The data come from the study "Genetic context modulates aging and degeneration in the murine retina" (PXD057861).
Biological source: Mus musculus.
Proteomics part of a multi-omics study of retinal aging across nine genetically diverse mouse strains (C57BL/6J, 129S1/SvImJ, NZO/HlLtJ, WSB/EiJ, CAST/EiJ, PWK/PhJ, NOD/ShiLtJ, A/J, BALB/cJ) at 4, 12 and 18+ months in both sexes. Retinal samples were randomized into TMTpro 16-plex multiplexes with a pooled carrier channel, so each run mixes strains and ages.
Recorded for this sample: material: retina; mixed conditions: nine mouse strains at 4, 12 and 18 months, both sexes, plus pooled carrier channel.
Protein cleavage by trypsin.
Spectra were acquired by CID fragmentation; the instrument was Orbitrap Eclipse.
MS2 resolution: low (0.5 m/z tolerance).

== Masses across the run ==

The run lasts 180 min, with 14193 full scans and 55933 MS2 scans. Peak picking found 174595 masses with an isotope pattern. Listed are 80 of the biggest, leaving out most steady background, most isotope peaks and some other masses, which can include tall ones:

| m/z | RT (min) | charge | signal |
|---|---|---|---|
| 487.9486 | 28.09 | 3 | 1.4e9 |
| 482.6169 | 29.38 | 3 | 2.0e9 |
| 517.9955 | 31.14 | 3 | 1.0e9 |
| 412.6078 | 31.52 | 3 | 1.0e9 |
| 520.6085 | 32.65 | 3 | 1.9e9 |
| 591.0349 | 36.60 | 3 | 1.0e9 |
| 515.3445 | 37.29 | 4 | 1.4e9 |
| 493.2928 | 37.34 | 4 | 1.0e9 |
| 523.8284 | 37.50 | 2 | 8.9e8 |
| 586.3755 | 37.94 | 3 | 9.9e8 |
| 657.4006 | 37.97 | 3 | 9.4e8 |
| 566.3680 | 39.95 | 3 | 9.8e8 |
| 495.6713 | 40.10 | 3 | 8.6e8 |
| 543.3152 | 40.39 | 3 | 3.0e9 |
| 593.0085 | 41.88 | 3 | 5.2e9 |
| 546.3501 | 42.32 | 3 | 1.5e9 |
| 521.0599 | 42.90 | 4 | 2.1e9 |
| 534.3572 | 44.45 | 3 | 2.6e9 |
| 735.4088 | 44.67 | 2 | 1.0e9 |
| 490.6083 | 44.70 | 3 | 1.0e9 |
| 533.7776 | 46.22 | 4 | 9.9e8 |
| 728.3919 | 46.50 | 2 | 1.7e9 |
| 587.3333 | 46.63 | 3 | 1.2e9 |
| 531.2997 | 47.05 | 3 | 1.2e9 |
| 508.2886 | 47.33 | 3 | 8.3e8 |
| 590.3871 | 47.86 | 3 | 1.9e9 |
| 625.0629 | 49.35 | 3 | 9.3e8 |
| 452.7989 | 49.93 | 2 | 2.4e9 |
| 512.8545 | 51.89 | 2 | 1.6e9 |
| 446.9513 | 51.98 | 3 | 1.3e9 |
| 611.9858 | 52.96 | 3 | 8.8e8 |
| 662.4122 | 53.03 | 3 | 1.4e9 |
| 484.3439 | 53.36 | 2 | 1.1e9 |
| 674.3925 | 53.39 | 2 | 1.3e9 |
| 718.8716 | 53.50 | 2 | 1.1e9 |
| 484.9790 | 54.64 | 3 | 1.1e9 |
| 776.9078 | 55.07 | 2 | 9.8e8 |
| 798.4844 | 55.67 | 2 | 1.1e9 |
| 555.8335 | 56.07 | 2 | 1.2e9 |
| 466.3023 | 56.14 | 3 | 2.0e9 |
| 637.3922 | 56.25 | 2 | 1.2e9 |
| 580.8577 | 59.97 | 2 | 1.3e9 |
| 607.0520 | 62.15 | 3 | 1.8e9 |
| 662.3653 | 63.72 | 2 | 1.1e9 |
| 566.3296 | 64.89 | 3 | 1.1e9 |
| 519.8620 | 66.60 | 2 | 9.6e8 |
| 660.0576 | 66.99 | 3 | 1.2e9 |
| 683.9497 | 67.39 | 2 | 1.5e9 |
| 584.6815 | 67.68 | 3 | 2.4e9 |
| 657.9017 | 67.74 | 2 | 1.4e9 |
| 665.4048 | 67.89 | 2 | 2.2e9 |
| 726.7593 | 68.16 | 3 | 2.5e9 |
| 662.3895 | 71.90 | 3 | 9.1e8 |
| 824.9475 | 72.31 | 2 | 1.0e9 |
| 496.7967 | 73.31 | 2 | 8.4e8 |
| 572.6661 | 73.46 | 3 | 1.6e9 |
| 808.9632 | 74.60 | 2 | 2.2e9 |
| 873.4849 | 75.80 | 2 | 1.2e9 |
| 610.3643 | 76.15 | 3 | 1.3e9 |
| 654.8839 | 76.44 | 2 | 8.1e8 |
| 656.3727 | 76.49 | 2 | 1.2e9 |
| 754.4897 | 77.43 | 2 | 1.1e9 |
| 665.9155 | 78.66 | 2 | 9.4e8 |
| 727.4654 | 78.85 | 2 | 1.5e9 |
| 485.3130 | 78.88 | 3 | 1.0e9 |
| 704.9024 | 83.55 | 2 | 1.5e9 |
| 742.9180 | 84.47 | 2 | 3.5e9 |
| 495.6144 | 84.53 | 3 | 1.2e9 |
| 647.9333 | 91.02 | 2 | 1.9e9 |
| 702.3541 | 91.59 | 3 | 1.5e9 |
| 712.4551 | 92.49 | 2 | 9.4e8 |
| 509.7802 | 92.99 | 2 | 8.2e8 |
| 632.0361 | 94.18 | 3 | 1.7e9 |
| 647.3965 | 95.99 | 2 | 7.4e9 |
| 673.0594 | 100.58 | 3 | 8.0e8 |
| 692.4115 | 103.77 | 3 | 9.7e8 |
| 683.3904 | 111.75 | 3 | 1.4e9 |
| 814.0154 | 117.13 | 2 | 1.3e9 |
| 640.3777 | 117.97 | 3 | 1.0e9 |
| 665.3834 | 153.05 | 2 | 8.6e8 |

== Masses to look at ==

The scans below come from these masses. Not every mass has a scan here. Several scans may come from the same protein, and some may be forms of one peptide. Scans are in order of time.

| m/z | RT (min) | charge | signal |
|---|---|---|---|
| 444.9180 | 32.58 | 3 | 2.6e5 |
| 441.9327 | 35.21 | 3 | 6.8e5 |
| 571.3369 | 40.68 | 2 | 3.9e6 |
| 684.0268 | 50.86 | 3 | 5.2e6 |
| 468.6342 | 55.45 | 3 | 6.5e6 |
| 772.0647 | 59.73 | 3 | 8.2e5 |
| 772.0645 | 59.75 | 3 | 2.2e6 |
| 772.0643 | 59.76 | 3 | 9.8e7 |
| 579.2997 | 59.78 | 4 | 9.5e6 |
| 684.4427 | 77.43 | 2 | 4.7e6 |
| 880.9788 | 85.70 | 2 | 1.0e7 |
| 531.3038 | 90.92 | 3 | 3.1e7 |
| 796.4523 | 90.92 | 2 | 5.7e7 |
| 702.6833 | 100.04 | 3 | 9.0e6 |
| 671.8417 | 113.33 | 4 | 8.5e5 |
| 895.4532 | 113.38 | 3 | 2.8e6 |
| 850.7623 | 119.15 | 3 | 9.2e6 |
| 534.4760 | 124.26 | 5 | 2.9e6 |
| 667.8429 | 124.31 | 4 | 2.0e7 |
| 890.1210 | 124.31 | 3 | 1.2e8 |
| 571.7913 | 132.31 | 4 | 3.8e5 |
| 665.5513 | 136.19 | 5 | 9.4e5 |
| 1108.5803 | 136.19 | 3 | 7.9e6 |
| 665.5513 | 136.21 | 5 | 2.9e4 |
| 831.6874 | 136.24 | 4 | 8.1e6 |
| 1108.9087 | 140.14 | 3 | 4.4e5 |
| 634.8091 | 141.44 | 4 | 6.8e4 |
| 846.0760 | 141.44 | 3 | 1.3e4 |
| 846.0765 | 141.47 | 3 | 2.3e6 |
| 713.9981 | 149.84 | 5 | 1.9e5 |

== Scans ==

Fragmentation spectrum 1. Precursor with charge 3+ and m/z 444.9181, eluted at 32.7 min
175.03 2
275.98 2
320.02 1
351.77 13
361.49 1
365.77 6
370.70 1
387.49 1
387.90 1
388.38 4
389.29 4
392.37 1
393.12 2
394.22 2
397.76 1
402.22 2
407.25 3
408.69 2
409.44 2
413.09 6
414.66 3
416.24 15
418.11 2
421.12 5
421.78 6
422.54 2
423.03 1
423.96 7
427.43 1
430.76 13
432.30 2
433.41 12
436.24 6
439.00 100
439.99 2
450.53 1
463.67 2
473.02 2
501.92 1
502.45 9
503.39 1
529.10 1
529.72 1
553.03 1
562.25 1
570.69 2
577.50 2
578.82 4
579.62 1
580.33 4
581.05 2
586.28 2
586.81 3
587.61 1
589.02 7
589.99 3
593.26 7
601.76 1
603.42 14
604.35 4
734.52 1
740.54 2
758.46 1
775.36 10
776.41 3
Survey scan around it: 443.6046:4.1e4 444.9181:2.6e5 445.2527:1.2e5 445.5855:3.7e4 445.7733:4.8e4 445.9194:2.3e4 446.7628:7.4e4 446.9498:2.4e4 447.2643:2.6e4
Identified fragments:
389.29: y3
502.45: y4
603.42: y5
433.41: b1
593.26: b2
365.77: b3++
416.24: b4++
439.00: parent-H2O+++
503.39: y4 13C
604.35: y5 13C
Peptide: (+304.21)-QC(+57.02)HTILTR
Probability correct: 99%

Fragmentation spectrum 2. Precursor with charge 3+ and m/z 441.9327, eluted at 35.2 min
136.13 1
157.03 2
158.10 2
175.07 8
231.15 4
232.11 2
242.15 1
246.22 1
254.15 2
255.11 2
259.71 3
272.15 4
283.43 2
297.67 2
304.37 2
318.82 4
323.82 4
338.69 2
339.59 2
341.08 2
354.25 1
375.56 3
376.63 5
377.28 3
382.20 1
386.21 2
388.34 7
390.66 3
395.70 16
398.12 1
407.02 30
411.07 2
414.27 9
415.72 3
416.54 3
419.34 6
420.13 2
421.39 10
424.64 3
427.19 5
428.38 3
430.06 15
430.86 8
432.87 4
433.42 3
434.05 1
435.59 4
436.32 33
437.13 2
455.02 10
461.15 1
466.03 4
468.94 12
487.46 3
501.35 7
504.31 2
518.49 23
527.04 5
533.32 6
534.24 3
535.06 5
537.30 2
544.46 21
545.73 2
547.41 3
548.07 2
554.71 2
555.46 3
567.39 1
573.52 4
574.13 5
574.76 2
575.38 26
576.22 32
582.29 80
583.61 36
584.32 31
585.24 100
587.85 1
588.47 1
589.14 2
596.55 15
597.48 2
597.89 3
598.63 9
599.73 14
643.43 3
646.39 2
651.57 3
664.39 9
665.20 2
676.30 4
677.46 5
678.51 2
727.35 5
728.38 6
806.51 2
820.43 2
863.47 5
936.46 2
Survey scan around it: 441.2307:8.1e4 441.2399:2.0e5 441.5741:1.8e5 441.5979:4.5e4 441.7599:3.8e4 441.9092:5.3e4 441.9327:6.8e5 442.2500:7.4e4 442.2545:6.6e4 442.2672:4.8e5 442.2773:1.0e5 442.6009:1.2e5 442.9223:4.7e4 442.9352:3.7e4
Identified fragments:
175.07: y1
388.34: y3
487.46: y4
544.46: y5
643.43: y6
863.47: y8
468.94: b6++
575.38: b8++
664.39: b3-NH3
433.42: a1
518.49: b2 or b7++
436.32: parent-H2O+++
665.20: b3-NH3 13C
Peptide: (+304.21)-RGYVGVVNR
Probability correct: 99%

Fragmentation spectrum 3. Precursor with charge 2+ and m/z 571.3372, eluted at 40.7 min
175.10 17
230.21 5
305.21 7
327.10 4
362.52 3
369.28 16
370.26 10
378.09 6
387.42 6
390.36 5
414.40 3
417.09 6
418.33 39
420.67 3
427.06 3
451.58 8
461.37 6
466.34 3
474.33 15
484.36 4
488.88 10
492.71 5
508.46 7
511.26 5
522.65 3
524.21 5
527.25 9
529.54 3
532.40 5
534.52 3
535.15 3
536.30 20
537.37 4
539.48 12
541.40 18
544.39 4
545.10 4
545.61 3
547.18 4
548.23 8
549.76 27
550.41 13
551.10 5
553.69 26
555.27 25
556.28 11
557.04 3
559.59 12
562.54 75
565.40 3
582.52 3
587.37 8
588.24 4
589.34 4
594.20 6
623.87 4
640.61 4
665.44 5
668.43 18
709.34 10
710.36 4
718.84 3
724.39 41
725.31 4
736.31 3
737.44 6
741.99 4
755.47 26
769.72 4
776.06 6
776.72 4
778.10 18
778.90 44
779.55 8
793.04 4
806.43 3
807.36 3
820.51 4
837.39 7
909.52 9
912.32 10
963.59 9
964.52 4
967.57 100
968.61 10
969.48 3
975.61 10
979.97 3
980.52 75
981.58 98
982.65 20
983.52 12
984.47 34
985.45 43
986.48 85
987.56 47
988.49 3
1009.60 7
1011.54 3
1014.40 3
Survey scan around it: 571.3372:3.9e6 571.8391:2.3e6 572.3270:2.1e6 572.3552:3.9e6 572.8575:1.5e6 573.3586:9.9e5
Identified fragments:
175.10: y1
474.33: y4
587.37: y5
724.39: y6
418.33: b1
555.27: b2
668.43: b3
755.47: b4
967.57: b6
737.44: b4-H2O
390.36: a1
527.25: a2
369.28: y3-H2O or b4-H2O++
562.54: parent-H2O++
556.28: b2 13C
588.24: y5 13C
725.31: y6 13C
968.61: b6 13C
Peptide: (+304.21)-LHISPDR
Probability correct: 95%

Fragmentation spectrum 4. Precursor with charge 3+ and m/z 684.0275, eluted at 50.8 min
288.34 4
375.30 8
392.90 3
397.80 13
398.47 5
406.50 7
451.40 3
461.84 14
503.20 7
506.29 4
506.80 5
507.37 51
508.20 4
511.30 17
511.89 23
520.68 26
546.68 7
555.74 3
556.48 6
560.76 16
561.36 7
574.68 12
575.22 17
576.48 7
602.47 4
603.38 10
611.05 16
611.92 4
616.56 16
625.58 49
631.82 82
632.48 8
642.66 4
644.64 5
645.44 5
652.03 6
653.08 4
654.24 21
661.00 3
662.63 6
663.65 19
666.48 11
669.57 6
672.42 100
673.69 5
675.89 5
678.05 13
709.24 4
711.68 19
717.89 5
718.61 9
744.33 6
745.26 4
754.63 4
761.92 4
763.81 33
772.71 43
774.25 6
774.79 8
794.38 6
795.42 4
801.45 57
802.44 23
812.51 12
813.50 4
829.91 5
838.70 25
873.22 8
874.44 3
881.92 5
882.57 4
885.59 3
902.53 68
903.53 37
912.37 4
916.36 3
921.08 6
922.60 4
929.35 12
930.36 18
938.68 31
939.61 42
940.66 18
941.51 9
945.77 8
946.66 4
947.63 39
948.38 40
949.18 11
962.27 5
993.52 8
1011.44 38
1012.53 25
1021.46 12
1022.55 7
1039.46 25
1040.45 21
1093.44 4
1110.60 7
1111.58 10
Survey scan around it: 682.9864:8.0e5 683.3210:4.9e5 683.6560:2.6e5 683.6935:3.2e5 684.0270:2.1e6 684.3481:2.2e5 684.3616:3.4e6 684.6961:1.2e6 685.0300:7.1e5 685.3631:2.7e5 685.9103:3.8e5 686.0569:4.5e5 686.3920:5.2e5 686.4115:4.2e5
Identified fragments:
288.34: y2
375.30: y3
503.20: y4
744.33: y6
801.45: y7
902.53: y8
1039.46: y9
520.68: y9++
1110.60: y10
772.71: y14++
507.37: b2
654.24: b3
812.51: b5
1011.44: b7
575.22: b8++
625.58: b9++
717.89: b11++
838.70: b13++
938.68: b15++
611.05: y11-H2O++
794.38: b5-H2O
993.52: b7-H2O
616.56: y5 or b9-H2O++
678.05: parent-H2O+++
508.20: b2 13C
802.44: y7 13C
813.50: b5 13C
903.53: y8 13C
1012.53: b7 13C
1040.45: y9 13C
Peptide: (+304.21)-SDFGTQAHTGQLQSIR
Probability correct: 99%

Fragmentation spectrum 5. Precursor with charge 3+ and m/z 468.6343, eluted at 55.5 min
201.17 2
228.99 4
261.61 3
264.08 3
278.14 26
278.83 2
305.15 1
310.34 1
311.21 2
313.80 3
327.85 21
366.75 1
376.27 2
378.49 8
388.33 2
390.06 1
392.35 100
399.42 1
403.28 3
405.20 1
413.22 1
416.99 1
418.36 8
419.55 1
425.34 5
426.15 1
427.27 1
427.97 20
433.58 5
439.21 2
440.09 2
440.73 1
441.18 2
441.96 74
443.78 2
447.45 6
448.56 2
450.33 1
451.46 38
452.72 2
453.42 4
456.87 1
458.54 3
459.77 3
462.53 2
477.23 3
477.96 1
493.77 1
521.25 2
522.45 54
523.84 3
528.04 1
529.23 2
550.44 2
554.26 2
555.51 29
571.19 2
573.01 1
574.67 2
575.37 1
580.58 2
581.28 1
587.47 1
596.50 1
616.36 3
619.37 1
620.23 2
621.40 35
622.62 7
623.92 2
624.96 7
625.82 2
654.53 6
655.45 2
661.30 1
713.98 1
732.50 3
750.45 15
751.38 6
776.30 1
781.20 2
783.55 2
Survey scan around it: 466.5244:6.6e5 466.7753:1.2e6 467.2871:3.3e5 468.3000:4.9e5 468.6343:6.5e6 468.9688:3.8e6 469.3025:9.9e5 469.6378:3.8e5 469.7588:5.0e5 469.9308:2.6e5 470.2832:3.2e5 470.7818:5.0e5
Identified fragments:
451.46: y1
522.45: y2
621.40: y3
750.45: y4
425.34: y5++
418.36: b1
555.51: b2
278.14: b2++
654.53: b3
327.85: b3++
392.35: b4++
441.96: b5++
419.55: b1 13C
655.45: b3 13C
751.38: y4 13C
Peptide: (+304.21)-LHVEVAK(+304.21)
Probability correct: 99%

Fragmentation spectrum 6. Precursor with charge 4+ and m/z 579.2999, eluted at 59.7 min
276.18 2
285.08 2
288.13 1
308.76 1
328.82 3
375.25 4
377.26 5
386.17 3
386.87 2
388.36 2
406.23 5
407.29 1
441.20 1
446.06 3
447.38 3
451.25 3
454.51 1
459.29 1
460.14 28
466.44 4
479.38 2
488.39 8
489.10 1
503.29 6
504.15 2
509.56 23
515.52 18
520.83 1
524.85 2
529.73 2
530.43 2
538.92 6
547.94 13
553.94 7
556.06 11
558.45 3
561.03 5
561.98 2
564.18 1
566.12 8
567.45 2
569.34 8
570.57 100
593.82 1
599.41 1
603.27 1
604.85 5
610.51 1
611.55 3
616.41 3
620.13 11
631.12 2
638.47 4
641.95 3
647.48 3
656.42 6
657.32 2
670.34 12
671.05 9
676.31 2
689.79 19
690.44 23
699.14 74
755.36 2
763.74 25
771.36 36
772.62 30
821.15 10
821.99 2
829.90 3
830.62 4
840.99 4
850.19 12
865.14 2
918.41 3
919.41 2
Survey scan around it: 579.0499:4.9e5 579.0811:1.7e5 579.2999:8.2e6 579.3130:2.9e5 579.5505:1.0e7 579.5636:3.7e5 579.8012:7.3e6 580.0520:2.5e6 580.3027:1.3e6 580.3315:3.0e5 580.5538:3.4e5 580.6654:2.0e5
Relative to scan 4, the neutral mass is about 264.11 Da heavier. Shared peaks include scan 4's y3, y4 and y14++. Moved by the same mass, divided by the ion's charge: that scan's b2 to 771.36 (b4 here), b3 to 918.41 (b5 here), b11++ to 850.19 (b13++ here).
Identified fragments:
375.25: y3
503.29: y4
616.41: y5
556.06: y10++
620.13: y11++
670.34: y12++
699.14: y13++
772.62: y14++
515.52: y14+++
829.90: y15++
406.23: b1
569.34: b2
656.42: b3
771.36: b4
918.41: b5
850.19: b13++
689.79: y13-H2O++
821.15: y15-H2O++
407.29: b1 13C
504.15: y4 13C
657.32: b3 13C
919.41: b5 13C
Peptide: (+304.21)-TYSDFGTQAHTGQLQSIR
Probability correct: 99%

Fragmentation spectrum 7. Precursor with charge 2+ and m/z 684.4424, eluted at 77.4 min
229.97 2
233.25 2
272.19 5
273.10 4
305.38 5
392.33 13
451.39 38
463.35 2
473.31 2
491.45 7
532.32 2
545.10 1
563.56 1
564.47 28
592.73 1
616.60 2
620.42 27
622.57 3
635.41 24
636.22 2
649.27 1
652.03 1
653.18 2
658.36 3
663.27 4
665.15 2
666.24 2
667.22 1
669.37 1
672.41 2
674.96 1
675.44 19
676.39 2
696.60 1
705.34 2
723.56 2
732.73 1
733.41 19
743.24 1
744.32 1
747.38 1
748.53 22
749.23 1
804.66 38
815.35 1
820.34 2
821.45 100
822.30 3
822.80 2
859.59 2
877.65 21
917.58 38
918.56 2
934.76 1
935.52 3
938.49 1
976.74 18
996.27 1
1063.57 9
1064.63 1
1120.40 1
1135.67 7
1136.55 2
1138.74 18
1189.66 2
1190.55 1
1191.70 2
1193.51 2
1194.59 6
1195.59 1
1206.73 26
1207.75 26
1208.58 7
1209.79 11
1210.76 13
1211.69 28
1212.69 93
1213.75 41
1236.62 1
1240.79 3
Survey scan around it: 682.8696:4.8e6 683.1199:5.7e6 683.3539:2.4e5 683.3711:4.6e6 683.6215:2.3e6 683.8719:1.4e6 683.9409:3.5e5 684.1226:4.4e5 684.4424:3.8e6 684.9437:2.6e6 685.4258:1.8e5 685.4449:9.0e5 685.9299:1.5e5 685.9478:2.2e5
Identified fragments:
451.39: y1
564.47: y2
635.41: y3
748.53: y4
877.65: y5
976.74: y6
392.33: b1
491.45: b2
620.42: b3
733.41: b4
804.66: b5
917.58: b6
463.35: a2
675.44: parent-H2O++
636.22: y3 13C
918.56: b6 13C
Peptide: (+304.21)-SVELALK(+304.21)
Probability correct: 99%

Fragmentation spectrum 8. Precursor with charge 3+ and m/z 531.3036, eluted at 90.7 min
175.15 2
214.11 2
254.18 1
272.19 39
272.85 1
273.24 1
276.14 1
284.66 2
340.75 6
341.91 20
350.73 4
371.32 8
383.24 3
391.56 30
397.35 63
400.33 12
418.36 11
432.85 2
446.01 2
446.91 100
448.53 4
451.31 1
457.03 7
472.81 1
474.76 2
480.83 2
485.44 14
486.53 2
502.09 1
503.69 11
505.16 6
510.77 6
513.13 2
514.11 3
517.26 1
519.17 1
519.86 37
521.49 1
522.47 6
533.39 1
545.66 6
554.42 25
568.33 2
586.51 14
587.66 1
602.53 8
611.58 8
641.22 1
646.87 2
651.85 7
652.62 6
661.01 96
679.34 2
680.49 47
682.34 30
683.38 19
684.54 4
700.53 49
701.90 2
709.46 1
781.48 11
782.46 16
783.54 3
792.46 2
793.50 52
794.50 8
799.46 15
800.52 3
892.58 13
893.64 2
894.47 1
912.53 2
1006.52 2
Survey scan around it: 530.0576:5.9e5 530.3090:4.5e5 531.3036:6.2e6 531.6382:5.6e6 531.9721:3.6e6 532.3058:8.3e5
Identified fragments:
272.19: y2
371.32: y3
485.44: y4
586.51: y5
700.53: y6
350.73: y6++
799.46: y7
400.33: y7++
457.03: y8++
680.49: b3
793.50: b4
397.35: b4++
892.58: b5
446.91: b5++
1006.52: b6
503.69: b6++
554.42: b7++
611.58: b8++
661.01: b9++
341.91: y6-H2O++
781.48: y7-H2O
782.46: y7-NH3
602.53: b8-H2O++
486.53: y4 13C
587.66: y5 13C
783.54: y7-NH3 13C
794.50: b4 13C
800.52: y7 13C
893.64: b5 13C
Peptide: (+304.21)-PMFIVNTNVPR
Probability correct: 99%

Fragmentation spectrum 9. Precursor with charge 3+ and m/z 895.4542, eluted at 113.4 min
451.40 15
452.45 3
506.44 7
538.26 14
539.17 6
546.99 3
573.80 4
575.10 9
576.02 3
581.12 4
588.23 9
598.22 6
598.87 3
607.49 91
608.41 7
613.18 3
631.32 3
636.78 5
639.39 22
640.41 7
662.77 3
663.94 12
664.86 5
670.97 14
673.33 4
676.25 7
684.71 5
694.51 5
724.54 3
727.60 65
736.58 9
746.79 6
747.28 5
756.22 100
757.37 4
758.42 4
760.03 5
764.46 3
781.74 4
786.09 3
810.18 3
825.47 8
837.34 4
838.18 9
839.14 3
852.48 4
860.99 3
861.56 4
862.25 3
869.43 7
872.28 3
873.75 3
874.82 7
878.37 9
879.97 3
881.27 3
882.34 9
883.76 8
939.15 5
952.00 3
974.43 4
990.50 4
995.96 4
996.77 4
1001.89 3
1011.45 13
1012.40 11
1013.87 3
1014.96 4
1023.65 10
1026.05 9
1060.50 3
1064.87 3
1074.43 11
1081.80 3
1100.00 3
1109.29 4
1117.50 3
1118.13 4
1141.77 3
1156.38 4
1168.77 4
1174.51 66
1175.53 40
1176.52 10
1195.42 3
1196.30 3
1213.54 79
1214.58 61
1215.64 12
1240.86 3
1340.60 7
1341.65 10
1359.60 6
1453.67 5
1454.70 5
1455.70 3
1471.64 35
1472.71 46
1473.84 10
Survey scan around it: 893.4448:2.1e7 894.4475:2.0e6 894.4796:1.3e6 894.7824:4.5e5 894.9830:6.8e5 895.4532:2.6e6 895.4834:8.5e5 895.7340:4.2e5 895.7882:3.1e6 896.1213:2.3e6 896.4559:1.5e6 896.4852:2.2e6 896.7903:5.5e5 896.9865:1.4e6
Identified fragments:
451.40: y1
538.26: y2
639.39: y3
825.47: y4
882.34: y5
1213.54: y8
607.49: y8++
663.94: y9++
756.22: y11++
837.34: y12++
995.96: y15++
1011.45: b6
1174.51: b7
1471.64: b10
736.58: b10++
1023.65: b15++
1074.43: b16++
878.37: b5-H2O
1340.60: b9-H2O
670.97: b9-H2O++
1453.67: b10-H2O
727.60: b10-H2O++
452.45: y1 13C
539.17: y2 13C
640.41: y3 13C
1012.40: b6 13C
1175.53: b7 13C
1214.58: y8 13C
1454.70: b10-H2O 13C
Peptide: (+304.21)-FELSDDYPSLPSM(+15.99)GWTSK(+304.21)
Probability correct: 99%

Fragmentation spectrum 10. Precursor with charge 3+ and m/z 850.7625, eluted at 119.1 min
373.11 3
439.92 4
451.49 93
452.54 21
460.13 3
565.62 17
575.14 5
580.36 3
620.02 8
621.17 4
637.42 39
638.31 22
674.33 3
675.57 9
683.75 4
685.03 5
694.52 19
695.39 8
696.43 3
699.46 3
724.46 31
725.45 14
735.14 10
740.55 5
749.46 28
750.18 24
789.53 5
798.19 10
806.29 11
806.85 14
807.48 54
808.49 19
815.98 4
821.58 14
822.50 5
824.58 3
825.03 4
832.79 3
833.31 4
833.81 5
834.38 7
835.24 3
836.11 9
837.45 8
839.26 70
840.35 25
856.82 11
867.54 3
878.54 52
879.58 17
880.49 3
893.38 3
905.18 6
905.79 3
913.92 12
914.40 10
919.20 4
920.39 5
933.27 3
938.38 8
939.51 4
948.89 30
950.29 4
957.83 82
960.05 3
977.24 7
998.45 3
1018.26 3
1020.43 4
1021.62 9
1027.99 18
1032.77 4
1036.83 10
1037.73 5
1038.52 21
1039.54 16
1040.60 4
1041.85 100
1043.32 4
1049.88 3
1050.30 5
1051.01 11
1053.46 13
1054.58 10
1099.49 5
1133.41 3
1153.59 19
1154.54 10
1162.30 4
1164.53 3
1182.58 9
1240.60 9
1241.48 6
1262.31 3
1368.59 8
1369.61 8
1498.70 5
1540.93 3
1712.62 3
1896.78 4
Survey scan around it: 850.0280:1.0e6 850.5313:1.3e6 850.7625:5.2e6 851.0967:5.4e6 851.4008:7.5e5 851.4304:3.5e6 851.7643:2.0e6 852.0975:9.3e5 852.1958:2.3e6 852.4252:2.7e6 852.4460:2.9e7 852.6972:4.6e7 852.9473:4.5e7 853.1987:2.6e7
Identified fragments:
451.49: y1
637.42: y2
724.46: y3
839.26: y4
938.38: y5
1053.46: y6
1182.58: y7
699.46: y9++
565.62: b2
694.52: b3
807.48: b4
878.54: b5
1038.52: b6
1153.59: b7
1240.60: b8
1368.59: b9
685.03: b9++
749.46: b10++
806.85: b11++
856.82: b12++
913.92: b13++
957.83: b14++
821.58: y4-H2O
1164.53: y7-H2O
789.53: b4-H2O
740.55: b10-H2O++
798.19: b11-H2O++
948.89: b14-H2O++
452.54: y1 13C
695.39: b3 13C
725.45: y3 13C
808.49: b4 13C
840.35: y4 13C
879.58: b5 13C
939.51: y5 13C
1039.54: b6 13C
1054.58: y6 13C
1154.54: b7 13C
1241.48: b8 13C
1369.61: b9 13C
Peptide: (+304.21)-FLELAC(+57.02)DSQEDVDSWK(+304.21)
Probability correct: 99%

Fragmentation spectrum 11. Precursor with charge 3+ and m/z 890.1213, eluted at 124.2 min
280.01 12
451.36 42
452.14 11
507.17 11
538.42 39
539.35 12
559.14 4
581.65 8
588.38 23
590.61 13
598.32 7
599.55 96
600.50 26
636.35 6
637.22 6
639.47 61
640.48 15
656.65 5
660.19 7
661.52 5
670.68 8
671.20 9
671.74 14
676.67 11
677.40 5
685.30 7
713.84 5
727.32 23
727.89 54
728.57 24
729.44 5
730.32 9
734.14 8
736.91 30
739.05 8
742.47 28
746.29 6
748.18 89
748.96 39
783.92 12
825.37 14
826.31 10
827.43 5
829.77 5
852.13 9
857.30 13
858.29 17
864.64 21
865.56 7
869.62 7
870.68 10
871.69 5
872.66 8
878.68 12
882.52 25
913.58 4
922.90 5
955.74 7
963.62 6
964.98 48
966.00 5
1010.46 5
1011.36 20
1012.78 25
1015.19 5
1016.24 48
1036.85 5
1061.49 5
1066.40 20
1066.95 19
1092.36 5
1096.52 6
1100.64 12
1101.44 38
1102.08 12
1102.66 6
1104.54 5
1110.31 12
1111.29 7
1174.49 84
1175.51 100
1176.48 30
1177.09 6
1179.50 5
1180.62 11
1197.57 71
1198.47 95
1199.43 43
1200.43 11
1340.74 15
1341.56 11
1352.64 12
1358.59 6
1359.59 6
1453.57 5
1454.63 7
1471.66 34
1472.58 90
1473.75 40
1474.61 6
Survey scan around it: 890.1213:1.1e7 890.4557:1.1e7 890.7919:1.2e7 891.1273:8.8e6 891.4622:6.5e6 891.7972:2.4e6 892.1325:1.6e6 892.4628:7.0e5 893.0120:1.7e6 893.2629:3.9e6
Relative to scan 9, this peptide measures about 16.00 Da lighter. The peaks in common include scan 9's b7, b10, y1, y2, y3, y4 and y5. Moved by the same mass, divided by the ion's charge: scan 9's b16++ to 1066.40, y8 to 1197.57, y8++ to 599.55, y11++ to 748.18.
Identified fragments:
451.36: y1
538.42: y2
639.47: y3
825.37: y4
882.52: y5
1100.64: y7
1197.57: y8
599.55: y8++
748.18: y11++
1174.49: b7
1358.59: b9
1471.66: b10
1066.40: b16++
1180.62: y8-NH3
739.05: y11-H2O++
913.58: b14-H2O++
539.35: y2 13C
640.48: y3 13C
1359.59: b9 13C
Peptide: (+304.21)-FELSDDYPSLPSMGWTSK(+304.21)
Probability correct: 99%

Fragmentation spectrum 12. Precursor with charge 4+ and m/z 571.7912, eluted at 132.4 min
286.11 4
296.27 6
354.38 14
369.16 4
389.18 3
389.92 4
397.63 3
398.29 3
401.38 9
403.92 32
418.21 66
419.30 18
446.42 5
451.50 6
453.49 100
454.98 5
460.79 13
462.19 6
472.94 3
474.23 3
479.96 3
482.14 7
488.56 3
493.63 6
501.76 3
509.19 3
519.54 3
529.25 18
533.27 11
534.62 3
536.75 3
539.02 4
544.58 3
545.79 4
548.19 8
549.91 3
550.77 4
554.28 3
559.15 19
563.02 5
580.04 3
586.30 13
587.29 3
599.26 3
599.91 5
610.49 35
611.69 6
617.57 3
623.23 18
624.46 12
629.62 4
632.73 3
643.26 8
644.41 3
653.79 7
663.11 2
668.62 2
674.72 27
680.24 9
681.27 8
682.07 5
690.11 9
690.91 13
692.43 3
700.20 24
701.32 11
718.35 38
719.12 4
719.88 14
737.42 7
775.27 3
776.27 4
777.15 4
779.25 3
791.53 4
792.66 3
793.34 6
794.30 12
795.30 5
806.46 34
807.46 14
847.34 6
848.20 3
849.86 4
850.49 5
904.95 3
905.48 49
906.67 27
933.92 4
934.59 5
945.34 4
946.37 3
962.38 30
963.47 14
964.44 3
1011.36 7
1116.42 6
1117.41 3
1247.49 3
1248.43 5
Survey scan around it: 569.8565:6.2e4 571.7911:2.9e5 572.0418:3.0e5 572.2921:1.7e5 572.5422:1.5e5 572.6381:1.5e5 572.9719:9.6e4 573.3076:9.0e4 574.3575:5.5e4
Identified fragments:
418.21: y4
586.30: y6
643.26: y7
700.20: y8
847.34: y9
610.49: b3
354.38: b4++
806.46: b5
403.92: b5++
905.48: b6
453.49: b6++
719.88: b11++
419.30: y4 13C
587.29: y6 13C
611.69: b3 13C
644.41: y7 13C
701.32: y8 13C
807.46: b5 13C
848.20: y9 13C
906.67: b6 13C
Peptide: (+304.21)-FSAPVVPSSFNFGGPAPGMN
Probability correct: 90%

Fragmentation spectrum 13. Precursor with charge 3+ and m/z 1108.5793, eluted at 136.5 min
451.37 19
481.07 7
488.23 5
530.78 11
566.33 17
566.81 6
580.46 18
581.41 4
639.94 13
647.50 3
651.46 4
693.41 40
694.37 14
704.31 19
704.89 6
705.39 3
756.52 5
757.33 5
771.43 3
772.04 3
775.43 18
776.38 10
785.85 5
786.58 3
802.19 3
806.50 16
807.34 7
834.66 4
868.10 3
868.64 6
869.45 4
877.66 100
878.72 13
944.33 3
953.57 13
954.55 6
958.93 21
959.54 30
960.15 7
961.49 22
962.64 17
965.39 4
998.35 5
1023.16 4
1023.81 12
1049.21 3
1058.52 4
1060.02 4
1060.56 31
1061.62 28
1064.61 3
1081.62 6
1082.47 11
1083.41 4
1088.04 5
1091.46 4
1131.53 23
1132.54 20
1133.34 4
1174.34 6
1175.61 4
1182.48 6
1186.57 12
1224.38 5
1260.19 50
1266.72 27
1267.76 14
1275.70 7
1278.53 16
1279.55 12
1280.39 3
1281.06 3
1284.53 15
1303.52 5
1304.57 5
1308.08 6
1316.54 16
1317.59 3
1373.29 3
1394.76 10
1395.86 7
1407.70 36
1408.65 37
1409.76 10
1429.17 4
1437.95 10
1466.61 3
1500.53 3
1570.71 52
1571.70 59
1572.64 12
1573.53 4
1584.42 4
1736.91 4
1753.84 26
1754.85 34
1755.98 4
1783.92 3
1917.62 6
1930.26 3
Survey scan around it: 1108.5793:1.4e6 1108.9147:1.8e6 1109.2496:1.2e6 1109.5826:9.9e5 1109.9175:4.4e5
Identified fragments:
451.37: y1
580.46: y2
693.41: y3
806.50: y4
953.57: y5
1081.62: y6
1266.72: y8
1394.76: y9
771.43: y10++
1753.84: y12
877.66: y12++
958.93: y13++
1023.81: y14++
704.31: b4
775.43: b5
961.49: b6
1060.56: b7
530.78: b7++
1131.53: b8
566.33: b8++
1278.53: b9
639.94: b9++
1407.70: b10
1570.71: b11
785.85: b11++
1316.54: b20++
1064.61: y6-NH3
1736.91: y12-NH3
1088.04: y15-H2O++
581.41: y2 13C
694.37: y3 13C
776.38: b5 13C
807.34: y4 13C
954.55: y5 13C
962.64: b6 13C
1267.76: y8 13C
1279.55: b9 13C
1395.86: y9 13C
1408.65: b10 13C
1571.70: b11 13C
Peptide: (+304.21)-VENGAWVAFEYPDFQGQQFILEK(+304.21)
Probability correct: 99%

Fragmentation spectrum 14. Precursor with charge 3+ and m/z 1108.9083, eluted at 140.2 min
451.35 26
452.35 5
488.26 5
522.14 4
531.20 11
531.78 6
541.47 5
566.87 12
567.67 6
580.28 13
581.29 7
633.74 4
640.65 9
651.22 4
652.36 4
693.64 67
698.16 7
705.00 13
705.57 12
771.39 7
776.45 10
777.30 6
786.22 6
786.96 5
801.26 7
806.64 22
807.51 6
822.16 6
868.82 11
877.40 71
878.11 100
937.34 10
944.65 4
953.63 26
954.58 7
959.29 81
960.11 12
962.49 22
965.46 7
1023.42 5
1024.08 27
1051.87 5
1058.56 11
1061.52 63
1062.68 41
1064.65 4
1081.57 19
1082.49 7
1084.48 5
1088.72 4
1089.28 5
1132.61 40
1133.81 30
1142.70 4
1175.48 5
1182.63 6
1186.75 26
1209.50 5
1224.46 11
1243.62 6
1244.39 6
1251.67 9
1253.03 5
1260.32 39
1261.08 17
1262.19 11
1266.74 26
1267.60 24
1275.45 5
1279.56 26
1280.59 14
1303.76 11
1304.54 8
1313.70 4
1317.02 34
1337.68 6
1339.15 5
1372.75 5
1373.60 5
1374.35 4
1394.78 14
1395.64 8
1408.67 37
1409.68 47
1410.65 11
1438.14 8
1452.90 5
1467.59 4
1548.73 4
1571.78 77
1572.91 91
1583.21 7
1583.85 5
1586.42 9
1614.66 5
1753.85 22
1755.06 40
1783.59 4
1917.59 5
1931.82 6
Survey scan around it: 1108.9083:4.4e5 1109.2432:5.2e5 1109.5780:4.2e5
Against scan 13, the neutral mass is about 0.99 Da heavier. Shared peaks include that scan's y4, y5, y6, y8, y9, y12, y12++ and y13++.
Identified fragments:
451.35: y1
580.28: y2
693.64: y3
806.64: y4
953.63: y5
1081.57: y6
541.47: y6++
1266.74: y8
1394.78: y9
1753.85: y12
877.40: y12++
959.29: y13++
1339.15: y20++
776.45: b5
962.49: b6
1061.52: b7
566.87: b8++
1279.56: b9
1408.67: b10
705.00: b10++
1571.78: b11
1058.56: b16++
1186.75: b18++
1260.32: b19++
1317.02: b20++
1064.65: y6-NH3
1132.61: b8 or y16++
452.35: y1 13C
777.30: b5 13C
807.51: y4 13C
954.58: y5 13C
1062.68: b7 13C
1082.49: y6 13C
1267.60: y8 13C
1280.59: b9 13C
1395.64: y9 13C
1572.91: b11 13C
Peptide: (+304.21)-VEN(+0.98)GAWVAFEYPDFQGQQFILEK(+304.21)
Probability correct: 95%

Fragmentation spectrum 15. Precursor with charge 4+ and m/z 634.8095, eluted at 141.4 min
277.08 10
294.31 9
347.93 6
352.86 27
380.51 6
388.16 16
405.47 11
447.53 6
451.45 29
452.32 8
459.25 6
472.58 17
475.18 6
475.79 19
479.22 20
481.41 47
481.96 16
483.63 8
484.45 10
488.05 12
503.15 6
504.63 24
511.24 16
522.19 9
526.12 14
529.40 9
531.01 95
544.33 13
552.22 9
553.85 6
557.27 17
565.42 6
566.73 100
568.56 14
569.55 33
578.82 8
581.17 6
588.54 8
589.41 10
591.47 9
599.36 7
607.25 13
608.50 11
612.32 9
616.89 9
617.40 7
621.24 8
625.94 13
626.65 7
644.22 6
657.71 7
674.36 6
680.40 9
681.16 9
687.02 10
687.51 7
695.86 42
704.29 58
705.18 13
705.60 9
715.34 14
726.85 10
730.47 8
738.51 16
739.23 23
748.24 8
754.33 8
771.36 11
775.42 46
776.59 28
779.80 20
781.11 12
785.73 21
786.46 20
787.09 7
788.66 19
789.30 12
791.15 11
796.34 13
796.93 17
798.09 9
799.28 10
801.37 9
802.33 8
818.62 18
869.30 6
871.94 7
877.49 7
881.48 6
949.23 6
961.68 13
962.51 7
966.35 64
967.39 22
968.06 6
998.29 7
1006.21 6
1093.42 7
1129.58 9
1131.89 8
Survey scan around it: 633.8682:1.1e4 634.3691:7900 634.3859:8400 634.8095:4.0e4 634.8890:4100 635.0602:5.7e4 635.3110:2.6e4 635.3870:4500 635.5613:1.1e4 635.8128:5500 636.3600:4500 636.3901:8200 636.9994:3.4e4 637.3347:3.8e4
Compared with scan 13, this peptide measures about 787.51 Da lighter. Recurring here: that scan's b5 and b7++. Shifted by that mass: scan 13's y8 to 479.22 (y4 here), y9 to 607.25 (y5 here), y12 to 966.35 (y8 here).
Identified fragments:
479.22: y4
607.25: y5
754.33: y6
869.30: y7
966.35: y8
1129.58: y9
775.42: b5
481.41: b6++
531.01: b7++
277.08: y2-NH3
704.29: b4 or b10++
776.59: b5 13C
967.39: y8 13C
Peptide: (+304.21)-VENGAWVAFEYPDFQGQQF
Probability correct: 90%

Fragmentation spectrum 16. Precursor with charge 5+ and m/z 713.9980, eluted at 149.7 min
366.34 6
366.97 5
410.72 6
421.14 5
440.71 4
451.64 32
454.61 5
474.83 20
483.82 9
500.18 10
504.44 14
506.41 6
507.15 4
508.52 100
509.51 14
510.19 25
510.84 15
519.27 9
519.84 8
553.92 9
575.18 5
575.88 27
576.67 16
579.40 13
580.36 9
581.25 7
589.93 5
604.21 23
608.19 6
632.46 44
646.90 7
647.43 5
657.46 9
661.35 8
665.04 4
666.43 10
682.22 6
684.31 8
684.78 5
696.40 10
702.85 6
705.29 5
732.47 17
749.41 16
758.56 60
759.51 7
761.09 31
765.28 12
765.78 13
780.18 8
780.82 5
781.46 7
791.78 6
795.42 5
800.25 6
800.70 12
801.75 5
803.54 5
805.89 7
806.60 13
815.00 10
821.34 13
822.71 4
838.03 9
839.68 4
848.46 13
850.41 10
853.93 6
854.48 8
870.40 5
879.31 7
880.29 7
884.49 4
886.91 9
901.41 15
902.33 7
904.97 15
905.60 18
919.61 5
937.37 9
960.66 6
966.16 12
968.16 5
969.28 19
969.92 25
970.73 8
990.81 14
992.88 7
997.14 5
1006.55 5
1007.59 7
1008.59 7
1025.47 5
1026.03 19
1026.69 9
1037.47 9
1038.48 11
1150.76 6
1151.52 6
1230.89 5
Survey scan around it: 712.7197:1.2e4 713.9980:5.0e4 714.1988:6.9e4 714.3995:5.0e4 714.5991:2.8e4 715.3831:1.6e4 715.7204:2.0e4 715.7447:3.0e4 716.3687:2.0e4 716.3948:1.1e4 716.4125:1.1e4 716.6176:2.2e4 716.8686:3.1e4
Identified fragments:
451.64: y1
508.52: y2
579.40: y3
666.43: y4
1007.59: y8
504.44: y8++
553.92: y9++
758.56: y13++
815.00: y14++
992.88: y17++
661.35: b3
732.47: b4
1037.47: b7
1150.76: b8
904.97: b14++
969.92: b15++
1026.03: b16++
509.51: y2 13C
Peptide: (+304.21)-LQDAFSALGQSC(+57.02)LLELPQIAVVGGQSAGK(+304.21)
Probability correct: 99%

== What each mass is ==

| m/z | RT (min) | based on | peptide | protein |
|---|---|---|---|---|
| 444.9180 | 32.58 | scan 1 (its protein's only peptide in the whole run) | (+304.21)-QC(+57.02)HTILTR | Zfyve19 (rests on one peptide) |
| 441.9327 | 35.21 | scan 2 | (+304.21)-RGYVGVVNR | Dnm3 |
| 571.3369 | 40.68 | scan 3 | (+304.21)-LHISPDR | Mif |
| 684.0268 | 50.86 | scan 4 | (+304.21)-SDFGTQAHTGQLQSIR | Cryba2 |
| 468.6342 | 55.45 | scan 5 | (+304.21)-LHVEVAK(+304.21) | Htatsf1 |
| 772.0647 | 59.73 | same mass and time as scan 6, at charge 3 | (+304.21)-TYSDFGTQAHTGQLQSIR | Cryba2 |
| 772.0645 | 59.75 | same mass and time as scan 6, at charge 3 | (+304.21)-TYSDFGTQAHTGQLQSIR | Cryba2 |
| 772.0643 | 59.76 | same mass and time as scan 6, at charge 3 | (+304.21)-TYSDFGTQAHTGQLQSIR | Cryba2 |
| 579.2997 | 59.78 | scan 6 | (+304.21)-TYSDFGTQAHTGQLQSIR | Cryba2 |
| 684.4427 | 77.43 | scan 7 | (+304.21)-SVELALK(+304.21) | Htatsf1 |
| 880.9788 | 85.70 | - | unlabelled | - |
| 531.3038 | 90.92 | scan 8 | (+304.21)-PMFIVNTNVPR | Mif |
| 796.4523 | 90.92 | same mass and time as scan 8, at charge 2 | (+304.21)-PMFIVNTNVPR | Mif |
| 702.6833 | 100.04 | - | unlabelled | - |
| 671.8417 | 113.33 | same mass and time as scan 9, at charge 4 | (+304.21)-FELSDDYPSLPSM(+15.99)GWTSK(+304.21) | Cryba2 |
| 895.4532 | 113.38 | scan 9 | (+304.21)-FELSDDYPSLPSM(+15.99)GWTSK(+304.21) | Cryba2 |
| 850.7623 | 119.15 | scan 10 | (+304.21)-FLELAC(+57.02)DSQEDVDSWK(+304.21) | Dnm3 |
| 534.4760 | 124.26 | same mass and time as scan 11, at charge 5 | (+304.21)-FELSDDYPSLPSMGWTSK(+304.21) | Cryba2 |
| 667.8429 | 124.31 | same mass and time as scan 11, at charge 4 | (+304.21)-FELSDDYPSLPSMGWTSK(+304.21) | Cryba2 |
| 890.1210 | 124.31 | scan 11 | (+304.21)-FELSDDYPSLPSMGWTSK(+304.21) | Cryba2 |
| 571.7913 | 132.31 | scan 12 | (+304.21)-FSAPVVPSSFNFGGPAPGMN | Ipo7 |
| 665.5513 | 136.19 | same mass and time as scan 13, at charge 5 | (+304.21)-VENGAWVAFEYPDFQGQQFILEK(+304.21) | Cryba2 |
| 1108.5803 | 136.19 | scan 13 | (+304.21)-VENGAWVAFEYPDFQGQQFILEK(+304.21) | Cryba2 |
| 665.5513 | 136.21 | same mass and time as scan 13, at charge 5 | (+304.21)-VENGAWVAFEYPDFQGQQFILEK(+304.21) | Cryba2 |
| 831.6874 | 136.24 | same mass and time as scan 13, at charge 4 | (+304.21)-VENGAWVAFEYPDFQGQQFILEK(+304.21) | Cryba2 |
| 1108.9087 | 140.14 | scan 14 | (+304.21)-VEN(+0.98)GAWVAFEYPDFQGQQFILEK(+304.21) | Cryba2 |
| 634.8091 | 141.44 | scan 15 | (+304.21)-VENGAWVAFEYPDFQGQQF | Cryba2 |
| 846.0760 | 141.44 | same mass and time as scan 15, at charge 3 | (+304.21)-VENGAWVAFEYPDFQGQQF | Cryba2 |
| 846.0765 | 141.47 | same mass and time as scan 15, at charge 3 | (+304.21)-VENGAWVAFEYPDFQGQQF | Cryba2 |
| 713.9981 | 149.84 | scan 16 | (+304.21)-LQDAFSALGQSC(+57.02)LLELPQIAVVGGQSAGK(+304.21) | Dnm3 |

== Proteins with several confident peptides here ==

- Scans 2, 10 and 16: 3 peptides of Dynamin-3 (Dnm3, Q8BZ98). These scans cover residues 16-44, 229-237 and 598-613 of its 863 residues.
- Scans 3 and 8: 2 peptides of Macrophage migration inhibitory factor (Mif, P34884). These scans cover residues 2-12 and 88-94 of its 115 residues.
- Scans 4, 6, 9, 11, 13, 14 and 15: 5 peptides of Beta-crystallin A2 (Cryba2, Q9JJV1). These scans cover residues 50-72, 121-138 and 176-193 of its 197 residues.
- Scans 5 and 7: 2 peptides of 17S U2 SnRNP complex component HTATSF1 (Htatsf1, Q8BGC0). These scans cover residues 194-200 and 212-218 of its 757 residues.